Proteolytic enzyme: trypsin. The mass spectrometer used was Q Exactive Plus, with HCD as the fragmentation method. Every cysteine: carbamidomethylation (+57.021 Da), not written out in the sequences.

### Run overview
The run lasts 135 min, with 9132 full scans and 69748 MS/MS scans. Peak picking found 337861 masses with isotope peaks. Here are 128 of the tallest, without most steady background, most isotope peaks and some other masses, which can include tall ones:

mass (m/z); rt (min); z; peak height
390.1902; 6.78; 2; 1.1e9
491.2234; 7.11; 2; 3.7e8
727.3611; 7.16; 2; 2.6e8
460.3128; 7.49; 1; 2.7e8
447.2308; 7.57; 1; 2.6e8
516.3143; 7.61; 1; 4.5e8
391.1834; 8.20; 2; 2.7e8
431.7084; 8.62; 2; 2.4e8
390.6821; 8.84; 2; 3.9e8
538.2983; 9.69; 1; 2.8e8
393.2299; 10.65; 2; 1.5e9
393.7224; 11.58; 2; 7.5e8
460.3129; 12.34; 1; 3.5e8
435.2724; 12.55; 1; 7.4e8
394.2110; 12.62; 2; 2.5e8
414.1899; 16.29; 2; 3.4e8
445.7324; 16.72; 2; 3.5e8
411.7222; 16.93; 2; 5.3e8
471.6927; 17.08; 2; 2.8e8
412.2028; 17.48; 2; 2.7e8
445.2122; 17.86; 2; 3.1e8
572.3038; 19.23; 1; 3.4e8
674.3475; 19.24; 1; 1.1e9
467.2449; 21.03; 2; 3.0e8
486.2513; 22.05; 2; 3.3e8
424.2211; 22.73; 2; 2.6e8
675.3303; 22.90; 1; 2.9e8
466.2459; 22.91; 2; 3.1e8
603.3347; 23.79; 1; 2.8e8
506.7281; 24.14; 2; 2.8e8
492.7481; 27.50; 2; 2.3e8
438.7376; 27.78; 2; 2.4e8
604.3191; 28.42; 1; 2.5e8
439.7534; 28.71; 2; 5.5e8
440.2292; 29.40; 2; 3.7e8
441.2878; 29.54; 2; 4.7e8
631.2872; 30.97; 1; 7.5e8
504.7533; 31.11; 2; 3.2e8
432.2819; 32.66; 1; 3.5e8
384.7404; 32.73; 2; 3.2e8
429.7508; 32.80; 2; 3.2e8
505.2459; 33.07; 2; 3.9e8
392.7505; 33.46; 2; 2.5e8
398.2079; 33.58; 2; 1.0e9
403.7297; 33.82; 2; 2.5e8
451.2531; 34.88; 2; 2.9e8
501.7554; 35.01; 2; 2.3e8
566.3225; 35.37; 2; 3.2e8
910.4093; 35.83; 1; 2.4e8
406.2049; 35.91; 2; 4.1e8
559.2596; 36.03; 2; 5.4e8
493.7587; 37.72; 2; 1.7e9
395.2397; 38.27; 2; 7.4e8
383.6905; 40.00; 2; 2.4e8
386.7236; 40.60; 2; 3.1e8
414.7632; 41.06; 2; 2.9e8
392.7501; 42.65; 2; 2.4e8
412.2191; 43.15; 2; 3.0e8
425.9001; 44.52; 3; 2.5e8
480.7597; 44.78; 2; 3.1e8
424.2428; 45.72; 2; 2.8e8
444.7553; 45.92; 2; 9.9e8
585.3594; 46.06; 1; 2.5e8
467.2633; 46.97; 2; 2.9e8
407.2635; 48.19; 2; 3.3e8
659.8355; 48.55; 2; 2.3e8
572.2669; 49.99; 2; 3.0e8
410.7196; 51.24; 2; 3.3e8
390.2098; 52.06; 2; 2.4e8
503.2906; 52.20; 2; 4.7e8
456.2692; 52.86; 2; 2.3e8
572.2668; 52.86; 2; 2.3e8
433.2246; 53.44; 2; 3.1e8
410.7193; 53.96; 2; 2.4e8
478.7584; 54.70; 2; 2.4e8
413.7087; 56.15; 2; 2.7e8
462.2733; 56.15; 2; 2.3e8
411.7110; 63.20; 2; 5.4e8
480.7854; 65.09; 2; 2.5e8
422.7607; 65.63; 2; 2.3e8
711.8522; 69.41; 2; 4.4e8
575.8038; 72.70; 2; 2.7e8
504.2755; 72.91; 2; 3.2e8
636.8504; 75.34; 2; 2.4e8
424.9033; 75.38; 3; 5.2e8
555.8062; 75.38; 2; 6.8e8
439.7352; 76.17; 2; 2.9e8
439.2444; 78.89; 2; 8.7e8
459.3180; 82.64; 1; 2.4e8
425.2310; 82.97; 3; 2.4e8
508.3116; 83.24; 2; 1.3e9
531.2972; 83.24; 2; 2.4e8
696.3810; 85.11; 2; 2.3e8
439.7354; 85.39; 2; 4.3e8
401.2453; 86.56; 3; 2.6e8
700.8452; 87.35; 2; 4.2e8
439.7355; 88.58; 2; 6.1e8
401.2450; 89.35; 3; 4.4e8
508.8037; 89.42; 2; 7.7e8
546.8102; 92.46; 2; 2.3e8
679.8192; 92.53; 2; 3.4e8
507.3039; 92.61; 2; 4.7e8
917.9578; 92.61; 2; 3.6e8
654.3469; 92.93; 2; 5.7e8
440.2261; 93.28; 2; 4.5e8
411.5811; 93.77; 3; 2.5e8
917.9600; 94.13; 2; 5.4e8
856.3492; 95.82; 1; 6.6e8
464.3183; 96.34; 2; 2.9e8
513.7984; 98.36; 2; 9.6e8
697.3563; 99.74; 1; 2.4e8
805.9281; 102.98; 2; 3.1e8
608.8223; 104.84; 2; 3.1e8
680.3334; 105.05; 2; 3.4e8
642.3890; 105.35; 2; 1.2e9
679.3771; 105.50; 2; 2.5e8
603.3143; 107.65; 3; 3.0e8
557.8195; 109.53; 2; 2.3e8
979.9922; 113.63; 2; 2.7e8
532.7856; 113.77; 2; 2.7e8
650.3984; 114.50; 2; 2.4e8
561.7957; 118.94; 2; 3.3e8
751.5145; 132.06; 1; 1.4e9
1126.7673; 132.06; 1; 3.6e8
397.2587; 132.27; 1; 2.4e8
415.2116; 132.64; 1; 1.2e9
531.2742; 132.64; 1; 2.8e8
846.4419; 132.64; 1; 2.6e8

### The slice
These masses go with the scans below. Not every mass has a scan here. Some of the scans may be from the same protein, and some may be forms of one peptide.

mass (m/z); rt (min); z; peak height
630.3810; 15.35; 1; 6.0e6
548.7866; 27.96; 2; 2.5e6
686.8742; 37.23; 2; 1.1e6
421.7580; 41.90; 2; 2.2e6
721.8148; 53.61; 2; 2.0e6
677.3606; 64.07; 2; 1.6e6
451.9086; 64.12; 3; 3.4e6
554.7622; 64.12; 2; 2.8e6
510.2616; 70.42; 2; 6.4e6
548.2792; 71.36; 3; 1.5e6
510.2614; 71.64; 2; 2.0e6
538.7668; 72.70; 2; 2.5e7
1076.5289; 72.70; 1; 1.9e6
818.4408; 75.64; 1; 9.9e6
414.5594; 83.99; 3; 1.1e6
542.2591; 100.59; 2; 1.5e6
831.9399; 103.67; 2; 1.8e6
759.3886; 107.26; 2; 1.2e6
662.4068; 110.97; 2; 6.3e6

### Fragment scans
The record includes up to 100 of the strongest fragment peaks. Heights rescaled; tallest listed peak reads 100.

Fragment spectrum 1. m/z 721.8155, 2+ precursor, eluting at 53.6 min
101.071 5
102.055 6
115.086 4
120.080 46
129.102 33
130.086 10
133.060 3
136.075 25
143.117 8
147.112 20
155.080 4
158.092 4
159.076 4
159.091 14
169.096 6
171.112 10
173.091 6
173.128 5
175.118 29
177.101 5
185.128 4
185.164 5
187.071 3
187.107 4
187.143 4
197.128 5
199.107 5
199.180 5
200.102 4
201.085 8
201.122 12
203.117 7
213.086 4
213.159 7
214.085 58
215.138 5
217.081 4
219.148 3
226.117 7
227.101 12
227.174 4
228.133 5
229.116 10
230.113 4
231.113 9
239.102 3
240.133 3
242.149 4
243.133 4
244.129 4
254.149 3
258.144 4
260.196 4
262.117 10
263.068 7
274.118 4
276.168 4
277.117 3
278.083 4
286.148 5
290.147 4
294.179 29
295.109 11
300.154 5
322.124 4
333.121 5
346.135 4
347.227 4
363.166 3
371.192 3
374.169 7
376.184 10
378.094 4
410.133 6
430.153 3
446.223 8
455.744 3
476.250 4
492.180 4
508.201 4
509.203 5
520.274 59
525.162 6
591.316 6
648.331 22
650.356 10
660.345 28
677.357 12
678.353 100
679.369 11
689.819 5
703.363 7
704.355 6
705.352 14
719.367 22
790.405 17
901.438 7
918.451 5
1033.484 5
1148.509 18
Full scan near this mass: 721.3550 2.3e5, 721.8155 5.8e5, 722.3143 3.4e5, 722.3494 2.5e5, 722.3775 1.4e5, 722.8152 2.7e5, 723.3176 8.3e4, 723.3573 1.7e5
Ions assigned:
| m/z | ion |
|---|---|
| 147.112 | y1 +K |
| 294.179 | y2 +F |
| 520.274 | y4 +PE |
| 591.316 | y5 +A |
| 648.331 | y6 +G |
| 719.367 | y7 +A |
| 790.405 | y8 +A |
| 918.451 | y9 +Q |
| 1033.484 | y10 +D |
| 1148.509 | y11 +D |
| 295.109 | b2 +FM(+15.99) |
| 410.133 | b3 +D |
| 525.162 | b4 +D |
| 129.102 | y1-H2O |
| 130.086 | y1-NH3 |
| 276.168 | y2-H2O |
| 901.438 | y9-NH3 |
| 231.113 | b2-CH4SO |
| 346.135 | b3-CH4SO |
| 200.102 | internal AAG |
| 226.117 | internal GAP |
| 374.169 | internal PEF |
| 378.094 | internal M(+15.99)DD |
| 430.153 | internal DDQA |
| 101.071 | imm. Q |
| 102.055 | imm. E |
| 120.080 | imm. F |
Peptide: FM(+15.99)DDQAAGAPEFK
Match confidence: very high, 99%

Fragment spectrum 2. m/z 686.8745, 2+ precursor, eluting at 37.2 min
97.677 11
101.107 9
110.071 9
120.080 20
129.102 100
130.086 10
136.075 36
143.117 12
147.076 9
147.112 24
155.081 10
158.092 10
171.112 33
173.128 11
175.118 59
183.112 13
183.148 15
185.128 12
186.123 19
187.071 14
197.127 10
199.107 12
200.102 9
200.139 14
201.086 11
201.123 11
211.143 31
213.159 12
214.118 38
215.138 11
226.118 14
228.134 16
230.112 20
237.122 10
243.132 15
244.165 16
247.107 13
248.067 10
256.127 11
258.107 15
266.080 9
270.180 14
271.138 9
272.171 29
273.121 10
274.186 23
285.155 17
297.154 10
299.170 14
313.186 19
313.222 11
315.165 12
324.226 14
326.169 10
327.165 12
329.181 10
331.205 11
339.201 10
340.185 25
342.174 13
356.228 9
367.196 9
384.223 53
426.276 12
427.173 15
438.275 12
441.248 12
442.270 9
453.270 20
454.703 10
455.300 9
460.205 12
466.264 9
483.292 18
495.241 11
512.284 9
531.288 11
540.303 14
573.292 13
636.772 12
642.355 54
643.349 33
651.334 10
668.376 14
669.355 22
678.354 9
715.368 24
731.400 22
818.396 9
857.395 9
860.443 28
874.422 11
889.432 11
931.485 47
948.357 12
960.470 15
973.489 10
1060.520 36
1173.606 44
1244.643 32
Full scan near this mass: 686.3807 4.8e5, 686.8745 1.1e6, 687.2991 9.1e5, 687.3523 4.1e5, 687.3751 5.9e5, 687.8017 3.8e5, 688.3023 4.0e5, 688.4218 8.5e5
Ions assigned:
| m/z | ion |
|---|---|
| 175.118 | y1 +R |
| 274.186 | y2 +V |
| 531.288 | y4 +QE |
| 731.400 | y6 +TV |
| 860.443 | y7 +E |
| 931.485 | y8 +A |
| 1060.520 | y9 +E |
| 1173.606 | y10 +L |
| 1244.643 | y11 +A |
| 200.139 | b2 +KA |
| 313.222 | b3 +L |
| 442.270 | b4 +E |
| 158.092 | y1-NH3 |
| 183.112 | b2-NH3 |
| 101.107 | a1 |
| 678.354 | prec-NH3^2 |
| 329.181 | internal TVQ |
Peptide: KALEAETVQEVR
Match confidence: very high, 99%

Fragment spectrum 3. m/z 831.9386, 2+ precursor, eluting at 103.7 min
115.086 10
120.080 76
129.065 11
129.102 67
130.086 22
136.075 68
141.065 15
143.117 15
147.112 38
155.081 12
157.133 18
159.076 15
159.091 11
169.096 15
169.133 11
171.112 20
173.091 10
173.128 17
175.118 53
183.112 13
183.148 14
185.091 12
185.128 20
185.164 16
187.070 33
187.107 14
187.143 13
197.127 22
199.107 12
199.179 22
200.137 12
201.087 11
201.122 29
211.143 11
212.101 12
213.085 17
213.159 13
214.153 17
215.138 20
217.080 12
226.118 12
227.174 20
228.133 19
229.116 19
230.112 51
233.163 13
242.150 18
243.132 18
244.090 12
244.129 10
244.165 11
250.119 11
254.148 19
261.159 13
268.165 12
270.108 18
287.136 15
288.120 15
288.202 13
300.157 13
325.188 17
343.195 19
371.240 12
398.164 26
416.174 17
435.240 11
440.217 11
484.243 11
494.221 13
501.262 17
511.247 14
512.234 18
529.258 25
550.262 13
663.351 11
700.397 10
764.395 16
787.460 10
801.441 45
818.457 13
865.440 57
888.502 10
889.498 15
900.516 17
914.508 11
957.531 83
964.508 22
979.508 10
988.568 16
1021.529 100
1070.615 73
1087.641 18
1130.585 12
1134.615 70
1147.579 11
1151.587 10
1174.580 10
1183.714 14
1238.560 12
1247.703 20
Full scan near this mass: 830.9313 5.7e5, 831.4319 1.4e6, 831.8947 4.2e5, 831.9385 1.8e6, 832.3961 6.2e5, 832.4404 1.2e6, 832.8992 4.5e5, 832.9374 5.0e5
Ions assigned:
| m/z | ion |
|---|---|
| 175.118 | y1 +R |
| 288.202 | y2 +L |
| 435.240 | y3 +M(+15.99) |
| 550.262 | y4 +N(+0.98) |
| 663.351 | y5 +L |
| 764.395 | y6 +T |
| 865.440 | y7 +T |
| 964.508 | y8 +V |
| 1021.529 | y9 +G |
| 1134.615 | y10 +L |
| 1247.703 | y11 +I |
| 187.070 | b2 +GE |
| 288.120 | b3 +T |
| 416.174 | b4 +Q |
| 529.258 | b5 +I |
| 371.240 | y3-CH4SO |
| 700.397 | y6-CH4SO |
| 801.441 | y7-CH4SO |
| 900.516 | y8-CH4SO |
| 957.531 | y9-CH4SO |
| 1070.615 | y10-CH4SO |
| 270.108 | b3-H2O |
| 398.164 | b4-H2O |
| 511.247 | b5-H2O |
| 512.234 | b5-NH3 |
| 159.076 | a2 |
| 501.262 | a5 |
| 325.188 | internal TQI-H2O |
| 343.195 | internal TQI |
Peptide: GETQILGVTTLN(+0.98)M(+15.99)LR
Match confidence: very high, 99%

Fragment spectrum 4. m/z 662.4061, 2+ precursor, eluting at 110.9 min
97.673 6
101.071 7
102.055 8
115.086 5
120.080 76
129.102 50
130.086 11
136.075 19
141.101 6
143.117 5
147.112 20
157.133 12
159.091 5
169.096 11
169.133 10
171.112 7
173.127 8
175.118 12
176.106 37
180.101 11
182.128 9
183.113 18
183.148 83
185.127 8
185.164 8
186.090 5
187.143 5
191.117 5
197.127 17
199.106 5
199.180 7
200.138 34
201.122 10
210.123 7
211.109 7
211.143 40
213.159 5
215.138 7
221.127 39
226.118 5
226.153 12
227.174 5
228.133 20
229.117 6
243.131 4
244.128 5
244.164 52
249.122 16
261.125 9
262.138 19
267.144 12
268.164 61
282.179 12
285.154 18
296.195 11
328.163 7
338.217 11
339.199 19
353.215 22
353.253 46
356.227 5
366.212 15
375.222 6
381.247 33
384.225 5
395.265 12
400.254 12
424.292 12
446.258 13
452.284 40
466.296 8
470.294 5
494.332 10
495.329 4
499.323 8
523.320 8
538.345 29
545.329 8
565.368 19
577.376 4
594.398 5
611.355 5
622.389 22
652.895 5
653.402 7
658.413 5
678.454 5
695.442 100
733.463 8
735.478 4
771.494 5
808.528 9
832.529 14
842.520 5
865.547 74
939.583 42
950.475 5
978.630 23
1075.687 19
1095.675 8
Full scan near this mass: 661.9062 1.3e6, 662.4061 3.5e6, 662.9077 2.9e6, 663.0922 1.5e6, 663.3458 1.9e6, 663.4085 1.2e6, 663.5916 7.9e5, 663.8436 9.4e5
Ions assigned:
| m/z | ion |
|---|---|
| 147.112 | y1 +K |
| 244.164 | y2 +P |
| 400.254 | y4 +GV |
| 499.323 | y5 +V |
| 695.442 | y7 +PV |
| 808.528 | y8 +L |
| 865.547 | y9 +G |
| 978.630 | y10 +L |
| 1075.687 | y11 +P |
| 538.345 | y11^2 |
| 249.122 | b2 +FT |
| 129.102 | y1-H2O |
| 130.086 | y1-NH3 |
| 226.153 | y2-H2O |
| 328.163 | b3-H2O |
| 611.355 | b6-H2O |
| 221.127 | a2 |
| 653.402 | prec-H2O^2 |
| 268.164 | internal PLG |
| 296.195 | internal PVV |
| 353.215 | internal PVVG |
| 381.247 | internal PLGL |
| 452.284 | internal PVVGV |
| 120.080 | imm. F |
Peptide: FTPLGLPVVGVPK
Match confidence: very high, 99%

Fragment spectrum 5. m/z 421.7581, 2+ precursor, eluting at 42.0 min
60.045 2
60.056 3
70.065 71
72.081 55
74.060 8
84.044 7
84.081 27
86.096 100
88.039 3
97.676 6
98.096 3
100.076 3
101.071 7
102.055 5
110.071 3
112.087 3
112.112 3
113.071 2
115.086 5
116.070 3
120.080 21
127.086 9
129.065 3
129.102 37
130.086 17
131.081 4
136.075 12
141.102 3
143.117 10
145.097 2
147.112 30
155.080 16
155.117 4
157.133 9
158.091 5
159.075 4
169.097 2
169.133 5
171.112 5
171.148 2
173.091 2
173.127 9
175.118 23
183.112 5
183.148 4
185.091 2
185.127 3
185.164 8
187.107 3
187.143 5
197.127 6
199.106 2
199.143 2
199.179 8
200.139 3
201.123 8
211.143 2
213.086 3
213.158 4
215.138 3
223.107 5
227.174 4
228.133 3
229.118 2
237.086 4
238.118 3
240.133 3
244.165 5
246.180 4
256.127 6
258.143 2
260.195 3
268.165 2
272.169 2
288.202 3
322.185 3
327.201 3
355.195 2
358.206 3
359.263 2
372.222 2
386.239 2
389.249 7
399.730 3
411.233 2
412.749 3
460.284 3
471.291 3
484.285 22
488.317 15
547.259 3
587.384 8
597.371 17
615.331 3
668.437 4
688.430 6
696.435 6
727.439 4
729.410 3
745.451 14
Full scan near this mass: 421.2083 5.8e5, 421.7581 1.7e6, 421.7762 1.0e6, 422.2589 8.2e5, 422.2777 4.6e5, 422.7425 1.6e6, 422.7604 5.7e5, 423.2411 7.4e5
Ions assigned:
| m/z | ion |
|---|---|
| 175.118 | y1 +R |
| 288.202 | y2 +L |
| 389.249 | y3 +T |
| 488.317 | y4 +V |
| 587.384 | y5 +V |
| 688.430 | y6 +T |
| 745.451 | y7 +G |
| 155.080 | b2 +PG |
| 256.127 | b3 +T |
| 355.195 | b4 +V |
| 158.091 | y1-NH3 |
| 372.222 | y3-NH3 |
| 471.291 | y4-NH3 |
| 727.439 | y7-H2O |
| 238.118 | b3-H2O |
| 127.086 | a2 |
| 228.133 | a3 |
| 327.201 | a4 |
| 412.749 | prec-H2O^2 |
| 131.081 | internal GT-CO |
| 159.075 | internal GT |
| 171.148 | internal VV-CO |
| 173.127 | internal TV-CO |
| 183.112 | internal TV-H2O |
| 187.143 | internal TL-CO |
| 197.127 | internal TL-H2O |
| 199.143 | internal VV |
| 201.123 | internal TV |
| 215.138 | internal TL |
| 240.133 | internal GTV-H2O |
| 258.143 | internal GTV |
| 70.065 | imm. P |
| 72.081 | imm. V |
| 74.060 | imm. T |
| 86.096 | imm. L/I |
| 112.087 | imm. R-NH3 |
Peptide: PGTVVTLR
Match confidence: very high, 99%

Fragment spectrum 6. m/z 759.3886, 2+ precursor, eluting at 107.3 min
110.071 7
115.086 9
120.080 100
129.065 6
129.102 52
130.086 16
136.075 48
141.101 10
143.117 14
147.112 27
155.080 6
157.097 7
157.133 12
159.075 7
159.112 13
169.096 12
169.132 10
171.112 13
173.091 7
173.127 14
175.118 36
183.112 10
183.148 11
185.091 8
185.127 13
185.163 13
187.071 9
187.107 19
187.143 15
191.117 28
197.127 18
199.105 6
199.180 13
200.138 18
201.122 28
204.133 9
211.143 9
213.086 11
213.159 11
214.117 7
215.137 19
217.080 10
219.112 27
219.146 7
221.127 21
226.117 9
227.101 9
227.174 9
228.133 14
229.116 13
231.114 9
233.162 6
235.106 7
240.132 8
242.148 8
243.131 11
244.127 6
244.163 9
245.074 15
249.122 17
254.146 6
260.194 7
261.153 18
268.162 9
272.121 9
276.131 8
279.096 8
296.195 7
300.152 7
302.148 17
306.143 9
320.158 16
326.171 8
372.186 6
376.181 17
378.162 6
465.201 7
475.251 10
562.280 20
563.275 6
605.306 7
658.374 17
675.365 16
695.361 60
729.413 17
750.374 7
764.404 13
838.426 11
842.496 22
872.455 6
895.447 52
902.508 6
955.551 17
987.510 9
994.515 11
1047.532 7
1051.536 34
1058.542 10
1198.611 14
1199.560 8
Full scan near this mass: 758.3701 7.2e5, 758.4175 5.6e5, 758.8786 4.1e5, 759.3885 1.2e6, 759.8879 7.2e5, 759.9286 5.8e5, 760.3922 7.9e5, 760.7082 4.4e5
Ions assigned:
| m/z | ion |
|---|---|
| 147.112 | y1 +K |
| 204.133 | y2 +G |
| 261.153 | y3 +G |
| 376.181 | y4 +D |
| 475.251 | y5 +V |
| 562.280 | y6 +S |
| 675.365 | y7 +L |
| 838.426 | y8 +Y |
| 895.447 | y9 +G |
| 994.515 | y10 +V |
| 1051.536 | y11 +G |
| 1198.611 | y12 +F |
| 219.112 | b2 +AF |
| 320.158 | b3 +T |
| 129.102 | y1-H2O |
| 130.086 | y1-NH3 |
| 187.107 | y2-NH3 |
| 244.127 | y3-NH3 |
| 302.148 | b3-H2O |
| 605.306 | b6-H2O |
| 191.117 | a2 |
| 750.374 | prec-H2O^2 |
| 214.117 | internal GVG |
| 272.121 | internal VDG |
| 306.143 | internal TFG |
| 120.080 | imm. F |
| 136.075 | imm. Y |
Peptide: AFTFGVGYLSVDGGK
Match confidence: very high, 99%

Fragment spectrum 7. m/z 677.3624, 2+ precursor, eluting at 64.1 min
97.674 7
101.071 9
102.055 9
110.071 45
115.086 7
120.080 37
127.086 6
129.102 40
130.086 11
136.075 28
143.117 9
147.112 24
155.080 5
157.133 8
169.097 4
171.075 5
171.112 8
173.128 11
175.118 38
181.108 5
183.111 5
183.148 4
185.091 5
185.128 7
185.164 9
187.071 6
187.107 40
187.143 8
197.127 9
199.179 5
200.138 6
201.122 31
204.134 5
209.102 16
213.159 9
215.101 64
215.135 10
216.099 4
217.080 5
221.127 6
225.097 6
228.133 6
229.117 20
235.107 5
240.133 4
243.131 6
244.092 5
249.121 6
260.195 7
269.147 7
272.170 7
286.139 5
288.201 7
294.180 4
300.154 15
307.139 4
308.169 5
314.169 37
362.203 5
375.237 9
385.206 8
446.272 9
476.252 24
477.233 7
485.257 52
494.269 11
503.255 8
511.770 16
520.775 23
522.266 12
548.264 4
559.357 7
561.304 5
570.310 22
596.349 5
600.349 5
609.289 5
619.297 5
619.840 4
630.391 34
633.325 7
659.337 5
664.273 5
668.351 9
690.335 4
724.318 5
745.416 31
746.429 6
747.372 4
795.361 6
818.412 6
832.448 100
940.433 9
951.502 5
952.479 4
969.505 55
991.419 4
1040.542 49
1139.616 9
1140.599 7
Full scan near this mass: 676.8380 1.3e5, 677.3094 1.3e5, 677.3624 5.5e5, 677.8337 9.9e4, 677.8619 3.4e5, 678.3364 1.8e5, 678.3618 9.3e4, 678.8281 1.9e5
Ions assigned:
| m/z | ion |
|---|---|
| 175.118 | y1 +R |
| 288.201 | y2 +L |
| 375.237 | y3 +S |
| 446.272 | y4 +A |
| 559.357 | y5 +L |
| 630.391 | y6 +A |
| 745.416 | y7 +D |
| 832.448 | y8 +S |
| 969.505 | y9 +H |
| 485.257 | y9^2 |
| 1040.542 | y10 +A |
| 520.775 | y10^2 |
| 1139.616 | y11 +V |
| 570.310 | y11^2 |
| 619.840 | y12^2 +V |
| 215.101 | b2 +DV |
| 314.169 | b3 +V |
| 385.206 | b4 +A |
| 522.266 | b5 +H |
| 724.318 | b7 +SD |
| 795.361 | b8 +A |
| 951.502 | y9-H2O |
| 952.479 | y9-NH3 |
| 476.252 | y9-H2O^2 |
| 511.770 | y10-H2O^2 |
| 561.304 | y11-H2O^2 |
| 187.107 | a2 |
| 494.269 | a5 |
| 668.351 | prec-H2O^2 |
| 143.117 | internal VA-CO |
| 157.133 | internal AL-CO |
| 171.112 | internal VA |
| 173.128 | internal SL-CO |
| 181.108 | internal AH-CO |
| 183.111 | internal SL-H2O |
| 185.128 | internal AL |
| 187.071 | internal DA |
| 201.122 | internal SL |
| 209.102 | internal AH |
| 225.097 | internal HS |
| 300.154 | internal DAL |
| 308.169 | internal VAH |
| 110.071 | imm. H |
Peptide: DVVAHSDALASLR
Match confidence: very high, 99%

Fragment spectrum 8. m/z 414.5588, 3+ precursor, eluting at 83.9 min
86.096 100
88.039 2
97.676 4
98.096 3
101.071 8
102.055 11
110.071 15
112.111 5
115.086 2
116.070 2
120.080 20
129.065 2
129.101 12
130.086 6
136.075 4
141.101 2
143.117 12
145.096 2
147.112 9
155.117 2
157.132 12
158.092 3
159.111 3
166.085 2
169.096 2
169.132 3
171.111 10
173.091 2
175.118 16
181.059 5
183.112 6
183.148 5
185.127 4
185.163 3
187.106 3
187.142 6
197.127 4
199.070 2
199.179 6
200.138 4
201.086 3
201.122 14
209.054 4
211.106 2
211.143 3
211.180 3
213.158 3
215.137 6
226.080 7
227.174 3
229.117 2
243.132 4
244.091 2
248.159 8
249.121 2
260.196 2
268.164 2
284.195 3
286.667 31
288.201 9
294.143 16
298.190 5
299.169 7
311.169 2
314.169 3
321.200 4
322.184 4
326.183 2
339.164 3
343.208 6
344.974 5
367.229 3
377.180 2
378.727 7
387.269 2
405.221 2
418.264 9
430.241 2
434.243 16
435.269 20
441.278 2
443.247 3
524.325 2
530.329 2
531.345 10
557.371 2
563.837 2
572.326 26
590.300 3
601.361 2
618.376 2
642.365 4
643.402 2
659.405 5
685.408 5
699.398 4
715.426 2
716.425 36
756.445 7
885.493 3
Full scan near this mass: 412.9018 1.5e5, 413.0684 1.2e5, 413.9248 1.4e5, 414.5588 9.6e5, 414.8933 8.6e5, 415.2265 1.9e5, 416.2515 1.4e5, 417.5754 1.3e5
Ions assigned:
| m/z | ion |
|---|---|
| 175.118 | y1 +R |
| 288.201 | y2 +L |
| 435.269 | y3 +F |
| 572.326 | y4 +H |
| 286.667 | y4^2 |
| 685.408 | y5 +I |
| 343.208 | y5^2 |
| 756.445 | y6 +A |
| 378.727 | y6^2 |
| 885.493 | y7 +E |
| 443.247 | y7^2 |
| 244.091 | b2 +EN |
| 158.092 | y1-NH3 |
| 434.243 | y7-H2O^2 |
| 226.080 | b2-H2O |
| 339.164 | b3-H2O |
| 102.055 | a1 |
| 157.132 | internal AI-CO |
| 173.091 | internal EA-CO |
| 185.127 | internal AI |
| 201.086 | internal EA |
| 215.137 | internal LE-CO |
| 243.132 | internal LE |
| 314.169 | internal LEA |
| 322.184 | internal AIH |
| 86.096 | imm. L/I |
| 110.071 | imm. H |
| 120.080 | imm. F |
Peptide: ENLEAIHFLR
Match confidence: very high, 99%

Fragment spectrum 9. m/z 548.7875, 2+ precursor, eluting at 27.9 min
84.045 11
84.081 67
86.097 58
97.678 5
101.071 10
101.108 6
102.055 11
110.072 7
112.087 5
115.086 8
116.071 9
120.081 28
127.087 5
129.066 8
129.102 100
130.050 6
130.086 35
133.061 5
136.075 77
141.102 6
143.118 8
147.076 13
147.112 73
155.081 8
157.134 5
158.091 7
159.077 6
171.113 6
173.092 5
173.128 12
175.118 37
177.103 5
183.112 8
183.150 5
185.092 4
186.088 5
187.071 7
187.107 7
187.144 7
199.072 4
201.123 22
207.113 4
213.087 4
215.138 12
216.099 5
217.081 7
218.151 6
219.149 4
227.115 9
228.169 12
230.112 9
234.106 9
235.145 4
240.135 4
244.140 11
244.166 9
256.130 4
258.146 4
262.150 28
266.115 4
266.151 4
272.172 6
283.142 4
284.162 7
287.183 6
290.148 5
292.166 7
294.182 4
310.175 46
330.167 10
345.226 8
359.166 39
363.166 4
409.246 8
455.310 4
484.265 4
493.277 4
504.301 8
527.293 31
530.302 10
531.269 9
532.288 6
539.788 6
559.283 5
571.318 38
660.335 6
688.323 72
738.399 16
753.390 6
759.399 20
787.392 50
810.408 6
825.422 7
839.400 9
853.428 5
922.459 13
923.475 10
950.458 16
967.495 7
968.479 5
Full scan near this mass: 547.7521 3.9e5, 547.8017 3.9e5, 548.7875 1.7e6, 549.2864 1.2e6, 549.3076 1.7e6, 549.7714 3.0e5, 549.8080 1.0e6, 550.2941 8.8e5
Ions assigned:
| m/z | ion |
|---|---|
| 147.112 | y1 +K |
| 310.175 | y2 +Y |
| 409.246 | y3 +V |
| 738.399 | y6 +SLE |
| 853.428 | y7 +N(+0.98) |
| 244.140 | b2 +SR |
| 359.166 | b3 +N(+0.98) |
| 559.283 | b5 +SL |
| 688.323 | b6 +E |
| 787.392 | b7 +V |
| 950.458 | b8 +Y |
| 129.102 | y1-H2O |
| 130.086 | y1-NH3 |
| 292.166 | y2-H2O |
| 227.115 | b2-NH3 |
| 759.399 | a7 |
| 922.459 | a8 |
| 330.167 | internal SLE |
| 84.045 | imm. E-H2O |
| 84.081 | imm. K-NH3 |
| 86.097 | imm. L/I |
| 101.108 | imm. K |
| 102.055 | imm. E |
| 112.087 | imm. R-NH3 |
| 136.075 | imm. Y |
Peptide: SRN(+0.98)SLEVYK
Match confidence: very high, 99%

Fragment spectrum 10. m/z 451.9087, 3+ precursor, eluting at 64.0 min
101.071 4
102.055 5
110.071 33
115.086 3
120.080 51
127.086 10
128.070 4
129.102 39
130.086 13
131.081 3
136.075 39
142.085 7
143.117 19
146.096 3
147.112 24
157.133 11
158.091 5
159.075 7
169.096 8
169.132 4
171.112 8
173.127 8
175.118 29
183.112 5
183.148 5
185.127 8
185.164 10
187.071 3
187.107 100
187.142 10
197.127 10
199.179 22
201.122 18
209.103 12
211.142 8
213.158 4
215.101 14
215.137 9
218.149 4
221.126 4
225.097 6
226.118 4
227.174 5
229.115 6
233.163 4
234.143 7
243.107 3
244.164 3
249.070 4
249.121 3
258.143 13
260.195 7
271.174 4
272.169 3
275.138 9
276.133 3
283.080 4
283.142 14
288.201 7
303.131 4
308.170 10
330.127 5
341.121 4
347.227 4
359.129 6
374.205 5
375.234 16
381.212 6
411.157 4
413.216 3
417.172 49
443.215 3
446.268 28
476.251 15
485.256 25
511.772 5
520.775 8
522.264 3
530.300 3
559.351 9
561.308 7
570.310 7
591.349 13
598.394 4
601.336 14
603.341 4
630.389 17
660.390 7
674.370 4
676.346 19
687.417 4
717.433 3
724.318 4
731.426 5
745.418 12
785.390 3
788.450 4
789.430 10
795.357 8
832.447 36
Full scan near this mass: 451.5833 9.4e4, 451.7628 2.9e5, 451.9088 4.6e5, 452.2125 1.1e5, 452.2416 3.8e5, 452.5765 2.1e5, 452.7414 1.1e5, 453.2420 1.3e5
Same neutral mass as scan 7, in a different charge state and at about the same time. Shared peaks include scan 7's y4, y5, y6, y7, y8, y9^2, y10^2 and y11^2.
Ions assigned:
| m/z | ion |
|---|---|
| 175.118 | y1 +R |
| 288.201 | y2 +L |
| 375.234 | y3 +S |
| 446.268 | y4 +A |
| 559.351 | y5 +L |
| 630.389 | y6 +A |
| 745.418 | y7 +D |
| 832.447 | y8 +S |
| 485.256 | y9^2 +H |
| 520.775 | y10^2 +A |
| 570.310 | y11^2 +V |
| 215.101 | b2 +DV |
| 522.264 | b5 +VAH |
| 724.318 | b7 +SD |
| 795.357 | b8 +A |
| 158.091 | y1-NH3 |
| 271.174 | y2-NH3 |
| 476.251 | y9-H2O^2 |
| 511.772 | y10-H2O^2 |
| 561.308 | y11-H2O^2 |
| 187.107 | a2 |
| 308.170 | internal VAH |
| 411.157 | internal AHSD |
| 110.071 | imm. H |
Peptide: DVVAHSDALASLR
Match confidence: very high, 99%

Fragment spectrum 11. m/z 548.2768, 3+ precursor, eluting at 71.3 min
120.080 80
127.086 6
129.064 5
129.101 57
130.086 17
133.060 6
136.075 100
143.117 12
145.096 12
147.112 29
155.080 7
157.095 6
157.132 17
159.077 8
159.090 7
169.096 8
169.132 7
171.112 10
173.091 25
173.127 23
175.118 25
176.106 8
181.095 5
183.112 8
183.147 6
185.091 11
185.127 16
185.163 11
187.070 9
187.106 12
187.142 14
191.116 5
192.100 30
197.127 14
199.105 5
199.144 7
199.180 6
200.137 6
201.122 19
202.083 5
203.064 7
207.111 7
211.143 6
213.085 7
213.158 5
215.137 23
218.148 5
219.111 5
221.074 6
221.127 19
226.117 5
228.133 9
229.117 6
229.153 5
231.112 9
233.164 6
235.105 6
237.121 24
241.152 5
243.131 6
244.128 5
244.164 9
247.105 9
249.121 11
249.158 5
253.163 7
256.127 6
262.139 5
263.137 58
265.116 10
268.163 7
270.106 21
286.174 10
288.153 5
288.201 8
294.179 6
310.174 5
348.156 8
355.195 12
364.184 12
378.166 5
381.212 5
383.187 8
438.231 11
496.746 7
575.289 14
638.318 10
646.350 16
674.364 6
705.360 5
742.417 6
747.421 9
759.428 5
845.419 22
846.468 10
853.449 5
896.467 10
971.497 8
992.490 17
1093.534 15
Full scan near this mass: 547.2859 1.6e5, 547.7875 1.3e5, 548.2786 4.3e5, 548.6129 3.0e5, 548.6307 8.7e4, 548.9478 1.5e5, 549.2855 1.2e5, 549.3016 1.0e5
Ions assigned:
| m/z | ion |
|---|---|
| 147.112 | y1 +K |
| 310.174 | y2 +Y |
| 381.212 | y3 +A |
| 438.231 | y4 +G |
| 575.289 | y5 +H |
| 674.364 | y6 +V |
| 845.419 | y8 +GN |
| 992.490 | y9 +F |
| 496.746 | y9^2 |
| 1093.534 | y10 +T |
| 265.116 | b2 +YT |
| 129.101 | y1-H2O |
| 130.086 | y1-NH3 |
| 364.184 | y3-NH3 |
| 247.105 | b2-H2O |
| 348.156 | b3-H2O |
| 237.121 | a2 |
| 268.163 | internal TAL-H2O |
| 286.174 | internal TAL |
| 120.080 | imm. F |
| 136.075 | imm. Y |
Peptide: YTTALTFGNVHGAYK
Match confidence: very high, 99%

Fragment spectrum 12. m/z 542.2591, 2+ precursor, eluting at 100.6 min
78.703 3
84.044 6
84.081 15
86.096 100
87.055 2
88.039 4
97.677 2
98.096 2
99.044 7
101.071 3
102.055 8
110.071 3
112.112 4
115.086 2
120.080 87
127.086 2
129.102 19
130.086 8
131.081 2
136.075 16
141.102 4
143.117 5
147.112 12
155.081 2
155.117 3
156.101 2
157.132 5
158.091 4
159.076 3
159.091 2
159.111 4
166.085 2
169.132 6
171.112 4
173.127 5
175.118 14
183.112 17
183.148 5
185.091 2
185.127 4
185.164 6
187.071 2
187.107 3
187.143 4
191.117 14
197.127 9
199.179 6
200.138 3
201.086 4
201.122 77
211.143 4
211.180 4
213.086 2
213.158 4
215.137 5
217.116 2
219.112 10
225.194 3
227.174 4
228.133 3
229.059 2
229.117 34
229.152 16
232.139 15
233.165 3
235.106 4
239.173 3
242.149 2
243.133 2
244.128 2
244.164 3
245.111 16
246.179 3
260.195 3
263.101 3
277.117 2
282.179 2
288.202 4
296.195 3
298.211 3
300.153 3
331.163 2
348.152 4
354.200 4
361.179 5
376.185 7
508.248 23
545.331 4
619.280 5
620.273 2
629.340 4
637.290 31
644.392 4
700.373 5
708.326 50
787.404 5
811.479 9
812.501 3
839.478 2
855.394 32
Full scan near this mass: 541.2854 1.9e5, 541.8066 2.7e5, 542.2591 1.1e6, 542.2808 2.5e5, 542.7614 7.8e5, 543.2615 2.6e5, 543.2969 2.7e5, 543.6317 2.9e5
Ions assigned:
| m/z | ion |
|---|---|
| 175.118 | y1 +R |
| 232.139 | y2 +G |
| 361.179 | y3 +E |
| 508.248 | y4 +F |
| 637.290 | y5 +E |
| 708.326 | y6 +A |
| 855.394 | y7 +F |
| 229.117 | b2 +DL |
| 376.185 | b3 +F |
| 158.091 | y1-NH3 |
| 619.280 | y5-H2O |
| 88.039 | a1 |
| 201.122 | a2 |
| 159.076 | internal EG-CO |
| 187.071 | internal EG |
| 191.117 | internal FA-CO |
| 201.086 | internal AE |
| 219.112 | internal FA |
| 277.117 | internal EF |
| 348.152 | internal FAE |
| 84.044 | imm. E-H2O |
| 86.096 | imm. L/I |
| 102.055 | imm. E |
| 120.080 | imm. F |
Peptide: DLFAEFEGR
Match confidence: very high, 99%

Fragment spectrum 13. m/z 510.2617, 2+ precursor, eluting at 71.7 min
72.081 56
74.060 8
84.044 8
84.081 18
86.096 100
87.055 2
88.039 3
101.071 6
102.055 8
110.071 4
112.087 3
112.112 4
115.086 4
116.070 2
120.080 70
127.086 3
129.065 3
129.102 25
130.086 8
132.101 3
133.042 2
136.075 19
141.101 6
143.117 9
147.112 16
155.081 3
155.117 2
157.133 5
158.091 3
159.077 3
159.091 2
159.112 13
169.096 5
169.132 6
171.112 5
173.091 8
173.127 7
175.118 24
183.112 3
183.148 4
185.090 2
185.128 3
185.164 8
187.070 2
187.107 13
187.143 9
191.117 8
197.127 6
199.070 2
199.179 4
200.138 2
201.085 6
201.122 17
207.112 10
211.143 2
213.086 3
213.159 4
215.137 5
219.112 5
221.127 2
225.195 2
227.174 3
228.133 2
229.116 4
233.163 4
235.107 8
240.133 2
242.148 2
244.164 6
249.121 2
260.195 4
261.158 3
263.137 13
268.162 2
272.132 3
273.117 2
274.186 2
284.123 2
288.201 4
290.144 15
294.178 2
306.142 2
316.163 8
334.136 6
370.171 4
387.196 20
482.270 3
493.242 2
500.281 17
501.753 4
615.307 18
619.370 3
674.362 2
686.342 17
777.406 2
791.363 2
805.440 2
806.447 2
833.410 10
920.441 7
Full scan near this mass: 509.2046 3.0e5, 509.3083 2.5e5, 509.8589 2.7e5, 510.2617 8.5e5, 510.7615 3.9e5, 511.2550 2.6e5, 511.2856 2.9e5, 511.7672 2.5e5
Ions assigned:
| m/z | ion |
|---|---|
| 175.118 | y1 +R |
| 290.144 | y2 +D |
| 387.196 | y3 +P |
| 500.281 | y4 +L |
| 615.307 | y5 +N(+0.98) |
| 686.342 | y6 +A |
| 833.410 | y7 +F |
| 920.441 | y8 +S |
| 187.107 | b2 +VS |
| 158.091 | y1-NH3 |
| 272.132 | y2-H2O |
| 273.117 | y2-NH3 |
| 370.171 | y3-NH3 |
| 482.270 | y4-H2O |
| 169.096 | b2-H2O |
| 316.163 | b3-H2O |
| 159.112 | a2 |
| 159.077 | internal AN(+0.98)-CO |
| 183.148 | internal LP-CO |
| 185.090 | internal PD-CO |
| 187.070 | internal AN(+0.98) |
| 191.117 | internal FA-CO |
| 201.122 | internal N(+0.98)L-CO |
| 207.112 | internal SF-CO |
| 211.143 | internal LP |
| 213.086 | internal PD |
| 219.112 | internal FA |
| 229.116 | internal N(+0.98)L |
| 235.107 | internal SF |
| 306.142 | internal SFA |
| 334.136 | internal FAN(+0.98) |
| 72.081 | imm. V |
| 86.096 | imm. L/I |
| 88.039 | imm. D |
| 112.087 | imm. R-NH3 |
| 120.080 | imm. F |
Peptide: VSFAN(+0.98)LPDR
Match confidence: very high, 99%

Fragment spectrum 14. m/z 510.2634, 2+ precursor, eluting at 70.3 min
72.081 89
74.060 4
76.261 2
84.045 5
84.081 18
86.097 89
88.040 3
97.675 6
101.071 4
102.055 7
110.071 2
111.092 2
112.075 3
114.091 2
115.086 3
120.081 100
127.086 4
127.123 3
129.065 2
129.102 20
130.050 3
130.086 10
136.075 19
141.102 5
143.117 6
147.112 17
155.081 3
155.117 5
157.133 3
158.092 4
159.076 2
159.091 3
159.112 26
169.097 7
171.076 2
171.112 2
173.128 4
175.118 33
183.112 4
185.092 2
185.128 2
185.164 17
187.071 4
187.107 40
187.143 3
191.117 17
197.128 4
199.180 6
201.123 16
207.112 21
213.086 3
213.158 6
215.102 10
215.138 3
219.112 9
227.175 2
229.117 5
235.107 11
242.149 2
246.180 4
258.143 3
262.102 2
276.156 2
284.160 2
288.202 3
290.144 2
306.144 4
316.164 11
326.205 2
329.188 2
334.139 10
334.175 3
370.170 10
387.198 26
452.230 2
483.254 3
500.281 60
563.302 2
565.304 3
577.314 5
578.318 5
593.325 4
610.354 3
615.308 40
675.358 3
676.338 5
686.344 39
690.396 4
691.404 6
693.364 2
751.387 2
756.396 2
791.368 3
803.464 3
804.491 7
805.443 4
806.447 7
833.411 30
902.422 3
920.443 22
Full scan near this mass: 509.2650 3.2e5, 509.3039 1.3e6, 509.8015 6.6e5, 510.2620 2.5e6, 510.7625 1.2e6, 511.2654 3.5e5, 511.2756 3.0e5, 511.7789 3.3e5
Same precursor as scan 13. Shared peaks include scan 13's y1, y2, y3, y4, y5, y6, y7 and y8.
Ions assigned:
| m/z | ion |
|---|---|
| 175.118 | y1 +R |
| 290.144 | y2 +D |
| 387.198 | y3 +P |
| 500.281 | y4 +L |
| 615.308 | y5 +N(+0.98) |
| 686.344 | y6 +A |
| 833.411 | y7 +F |
| 920.443 | y8 +S |
| 187.107 | b2 +VS |
| 334.175 | b3 +F |
| 158.092 | y1-NH3 |
| 370.170 | y3-NH3 |
| 483.254 | y4-NH3 |
| 169.097 | b2-H2O |
| 316.164 | b3-H2O |
| 159.112 | a2 |
| 159.076 | internal AN(+0.98)-CO |
| 185.092 | internal PD-CO |
| 187.071 | internal AN(+0.98) |
| 191.117 | internal FA-CO |
| 201.123 | internal N(+0.98)L-CO |
| 207.112 | internal SF-CO |
| 213.086 | internal PD |
| 219.112 | internal FA |
| 229.117 | internal N(+0.98)L |
| 235.107 | internal SF |
| 306.144 | internal SFA |
| 334.139 | internal FAN(+0.98) |
| 72.081 | imm. V |
| 86.097 | imm. L/I |
| 88.040 | imm. D |
| 120.081 | imm. F |
Peptide: VSFAN(+0.98)LPDR
Match confidence: very high, 99%

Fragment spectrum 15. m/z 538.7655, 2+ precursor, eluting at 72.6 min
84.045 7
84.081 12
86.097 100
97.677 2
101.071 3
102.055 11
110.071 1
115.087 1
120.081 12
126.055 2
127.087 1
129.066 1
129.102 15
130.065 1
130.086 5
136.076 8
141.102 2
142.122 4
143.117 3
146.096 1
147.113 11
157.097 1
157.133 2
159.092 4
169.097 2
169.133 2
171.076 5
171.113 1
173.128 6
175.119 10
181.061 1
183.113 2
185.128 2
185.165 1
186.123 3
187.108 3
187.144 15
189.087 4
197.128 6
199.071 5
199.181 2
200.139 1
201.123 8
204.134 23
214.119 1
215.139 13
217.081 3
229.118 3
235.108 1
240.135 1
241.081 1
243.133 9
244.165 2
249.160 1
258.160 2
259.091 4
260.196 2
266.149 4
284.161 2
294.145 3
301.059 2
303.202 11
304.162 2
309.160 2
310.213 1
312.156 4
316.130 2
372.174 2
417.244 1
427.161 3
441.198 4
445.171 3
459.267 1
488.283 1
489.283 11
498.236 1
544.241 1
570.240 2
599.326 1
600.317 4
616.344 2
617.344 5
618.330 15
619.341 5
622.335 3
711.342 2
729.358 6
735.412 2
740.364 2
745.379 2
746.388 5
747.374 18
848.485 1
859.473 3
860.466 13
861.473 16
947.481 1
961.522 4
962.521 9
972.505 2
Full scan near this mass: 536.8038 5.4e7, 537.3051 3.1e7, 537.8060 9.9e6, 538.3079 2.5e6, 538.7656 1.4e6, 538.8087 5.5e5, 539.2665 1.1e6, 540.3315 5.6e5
Ions assigned:
| m/z | ion |
|---|---|
| 147.113 | y1 +K |
| 204.134 | y2 +G |
| 303.202 | y3 +V |
| 489.283 | y4 +W |
| 618.330 | y5 +E |
| 747.374 | y6 +E |
| 947.481 | y8 +SL |
| 217.081 | b2 +ES |
| 129.102 | y1-H2O |
| 130.086 | y1-NH3 |
| 186.123 | y2-H2O |
| 187.108 | y2-NH3 |
| 600.317 | y5-H2O |
| 729.358 | y6-H2O |
| 199.071 | b2-H2O |
| 312.156 | b3-H2O |
| 441.198 | b4-H2O |
| 570.240 | b5-H2O |
| 102.055 | a1 |
| 189.087 | a2 |
| 157.097 | internal VG |
| 173.128 | internal SL-CO |
| 183.113 | internal SL-H2O |
| 201.123 | internal SL |
| 215.139 | internal LE-CO |
| 241.081 | internal EE-H2O |
| 243.133 | internal LE |
| 259.091 | internal EE |
| 316.130 | internal EW |
| 372.174 | internal LEE |
| 427.161 | internal EEW-H2O |
| 445.171 | internal EEW |
| 544.241 | internal EEWV |
| 84.045 | imm. E-H2O |
| 84.081 | imm. K-NH3 |
| 86.097 | imm. L/I |
| 159.092 | imm. W |
Peptide: ESLEEWVGK
Match confidence: very high, 99%

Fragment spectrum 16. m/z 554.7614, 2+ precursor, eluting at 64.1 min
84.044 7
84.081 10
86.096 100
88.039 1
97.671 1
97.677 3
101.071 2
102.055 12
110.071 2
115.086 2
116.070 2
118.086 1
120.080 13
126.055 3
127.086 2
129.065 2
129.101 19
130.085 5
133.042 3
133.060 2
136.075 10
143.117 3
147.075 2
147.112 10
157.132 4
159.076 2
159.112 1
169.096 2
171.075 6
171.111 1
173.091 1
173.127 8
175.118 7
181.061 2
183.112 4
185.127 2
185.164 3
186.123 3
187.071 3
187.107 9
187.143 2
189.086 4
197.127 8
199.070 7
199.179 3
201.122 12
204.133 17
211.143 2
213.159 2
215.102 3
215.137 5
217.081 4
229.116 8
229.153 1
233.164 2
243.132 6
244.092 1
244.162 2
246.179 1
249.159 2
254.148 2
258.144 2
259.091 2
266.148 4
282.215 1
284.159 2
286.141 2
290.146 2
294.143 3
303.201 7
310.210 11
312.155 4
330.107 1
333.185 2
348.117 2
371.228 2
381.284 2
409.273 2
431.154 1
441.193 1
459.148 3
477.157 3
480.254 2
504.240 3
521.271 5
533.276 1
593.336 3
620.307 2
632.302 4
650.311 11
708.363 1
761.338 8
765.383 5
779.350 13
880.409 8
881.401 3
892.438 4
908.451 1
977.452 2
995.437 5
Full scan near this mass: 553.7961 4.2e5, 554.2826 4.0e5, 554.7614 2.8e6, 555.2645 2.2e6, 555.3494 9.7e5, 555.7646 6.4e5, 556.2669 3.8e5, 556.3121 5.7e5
Against scan 15, the neutral mass is about 31.99 Da heavier. The peaks in common include scan 15's b2, y1, y2 and y3. Shifted by that mass: scan 15's y4 to 521.271, y5 to 650.311, y6 to 779.350.
Ions assigned:
| m/z | ion |
|---|---|
| 147.112 | y1 +K |
| 204.133 | y2 +G |
| 303.201 | y3 +V |
| 521.271 | y4 +W(+31.99) |
| 650.311 | y5 +E |
| 779.350 | y6 +E |
| 892.438 | y7 +L |
| 217.081 | b2 +ES |
| 129.101 | y1-H2O |
| 130.085 | y1-NH3 |
| 186.123 | y2-H2O |
| 187.107 | y2-NH3 |
| 504.240 | y4-NH3 |
| 632.302 | y5-H2O |
| 761.338 | y6-H2O |
| 199.070 | b2-H2O |
| 312.155 | b3-H2O |
| 441.193 | b4-H2O |
| 102.055 | a1 |
| 189.086 | a2 |
| 173.127 | internal SL-CO |
| 183.112 | internal SL-H2O |
| 201.122 | internal SL |
| 215.137 | internal LE-CO |
| 243.132 | internal LE |
| 259.091 | internal EE |
| 330.107 | internal EW(+31.99)-H2O |
| 348.117 | internal EW(+31.99) |
| 459.148 | internal EEW(+31.99)-H2O |
| 477.157 | internal EEW(+31.99) |
| 84.044 | imm. E-H2O |
| 84.081 | imm. K-NH3 |
| 86.096 | imm. L/I |
Peptide: ESLEEW(+31.99)VGK
Match confidence: high, 90%

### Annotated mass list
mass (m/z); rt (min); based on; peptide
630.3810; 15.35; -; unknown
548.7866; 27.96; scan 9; SRN(+0.98)SLEVYK
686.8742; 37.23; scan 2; KALEAETVQEVR
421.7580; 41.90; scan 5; PGTVVTLR
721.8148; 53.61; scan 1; FM(+15.99)DDQAAGAPEFK
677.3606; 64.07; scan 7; DVVAHSDALASLR
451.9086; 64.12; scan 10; DVVAHSDALASLR
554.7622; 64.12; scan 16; ESLEEW(+31.99)VGK
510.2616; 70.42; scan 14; VSFAN(+0.98)LPDR
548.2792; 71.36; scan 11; YTTALTFGNVHGAYK
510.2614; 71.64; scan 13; VSFAN(+0.98)LPDR
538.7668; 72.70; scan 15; ESLEEWVGK
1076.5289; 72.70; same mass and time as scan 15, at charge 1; ESLEEWVGK
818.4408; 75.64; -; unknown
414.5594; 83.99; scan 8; ENLEAIHFLR
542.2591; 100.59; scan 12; DLFAEFEGR
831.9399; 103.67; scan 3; GETQILGVTTLN(+0.98)M(+15.99)LR
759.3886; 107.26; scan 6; AFTFGVGYLSVDGGK
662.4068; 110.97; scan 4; FTPLGLPVVGVPK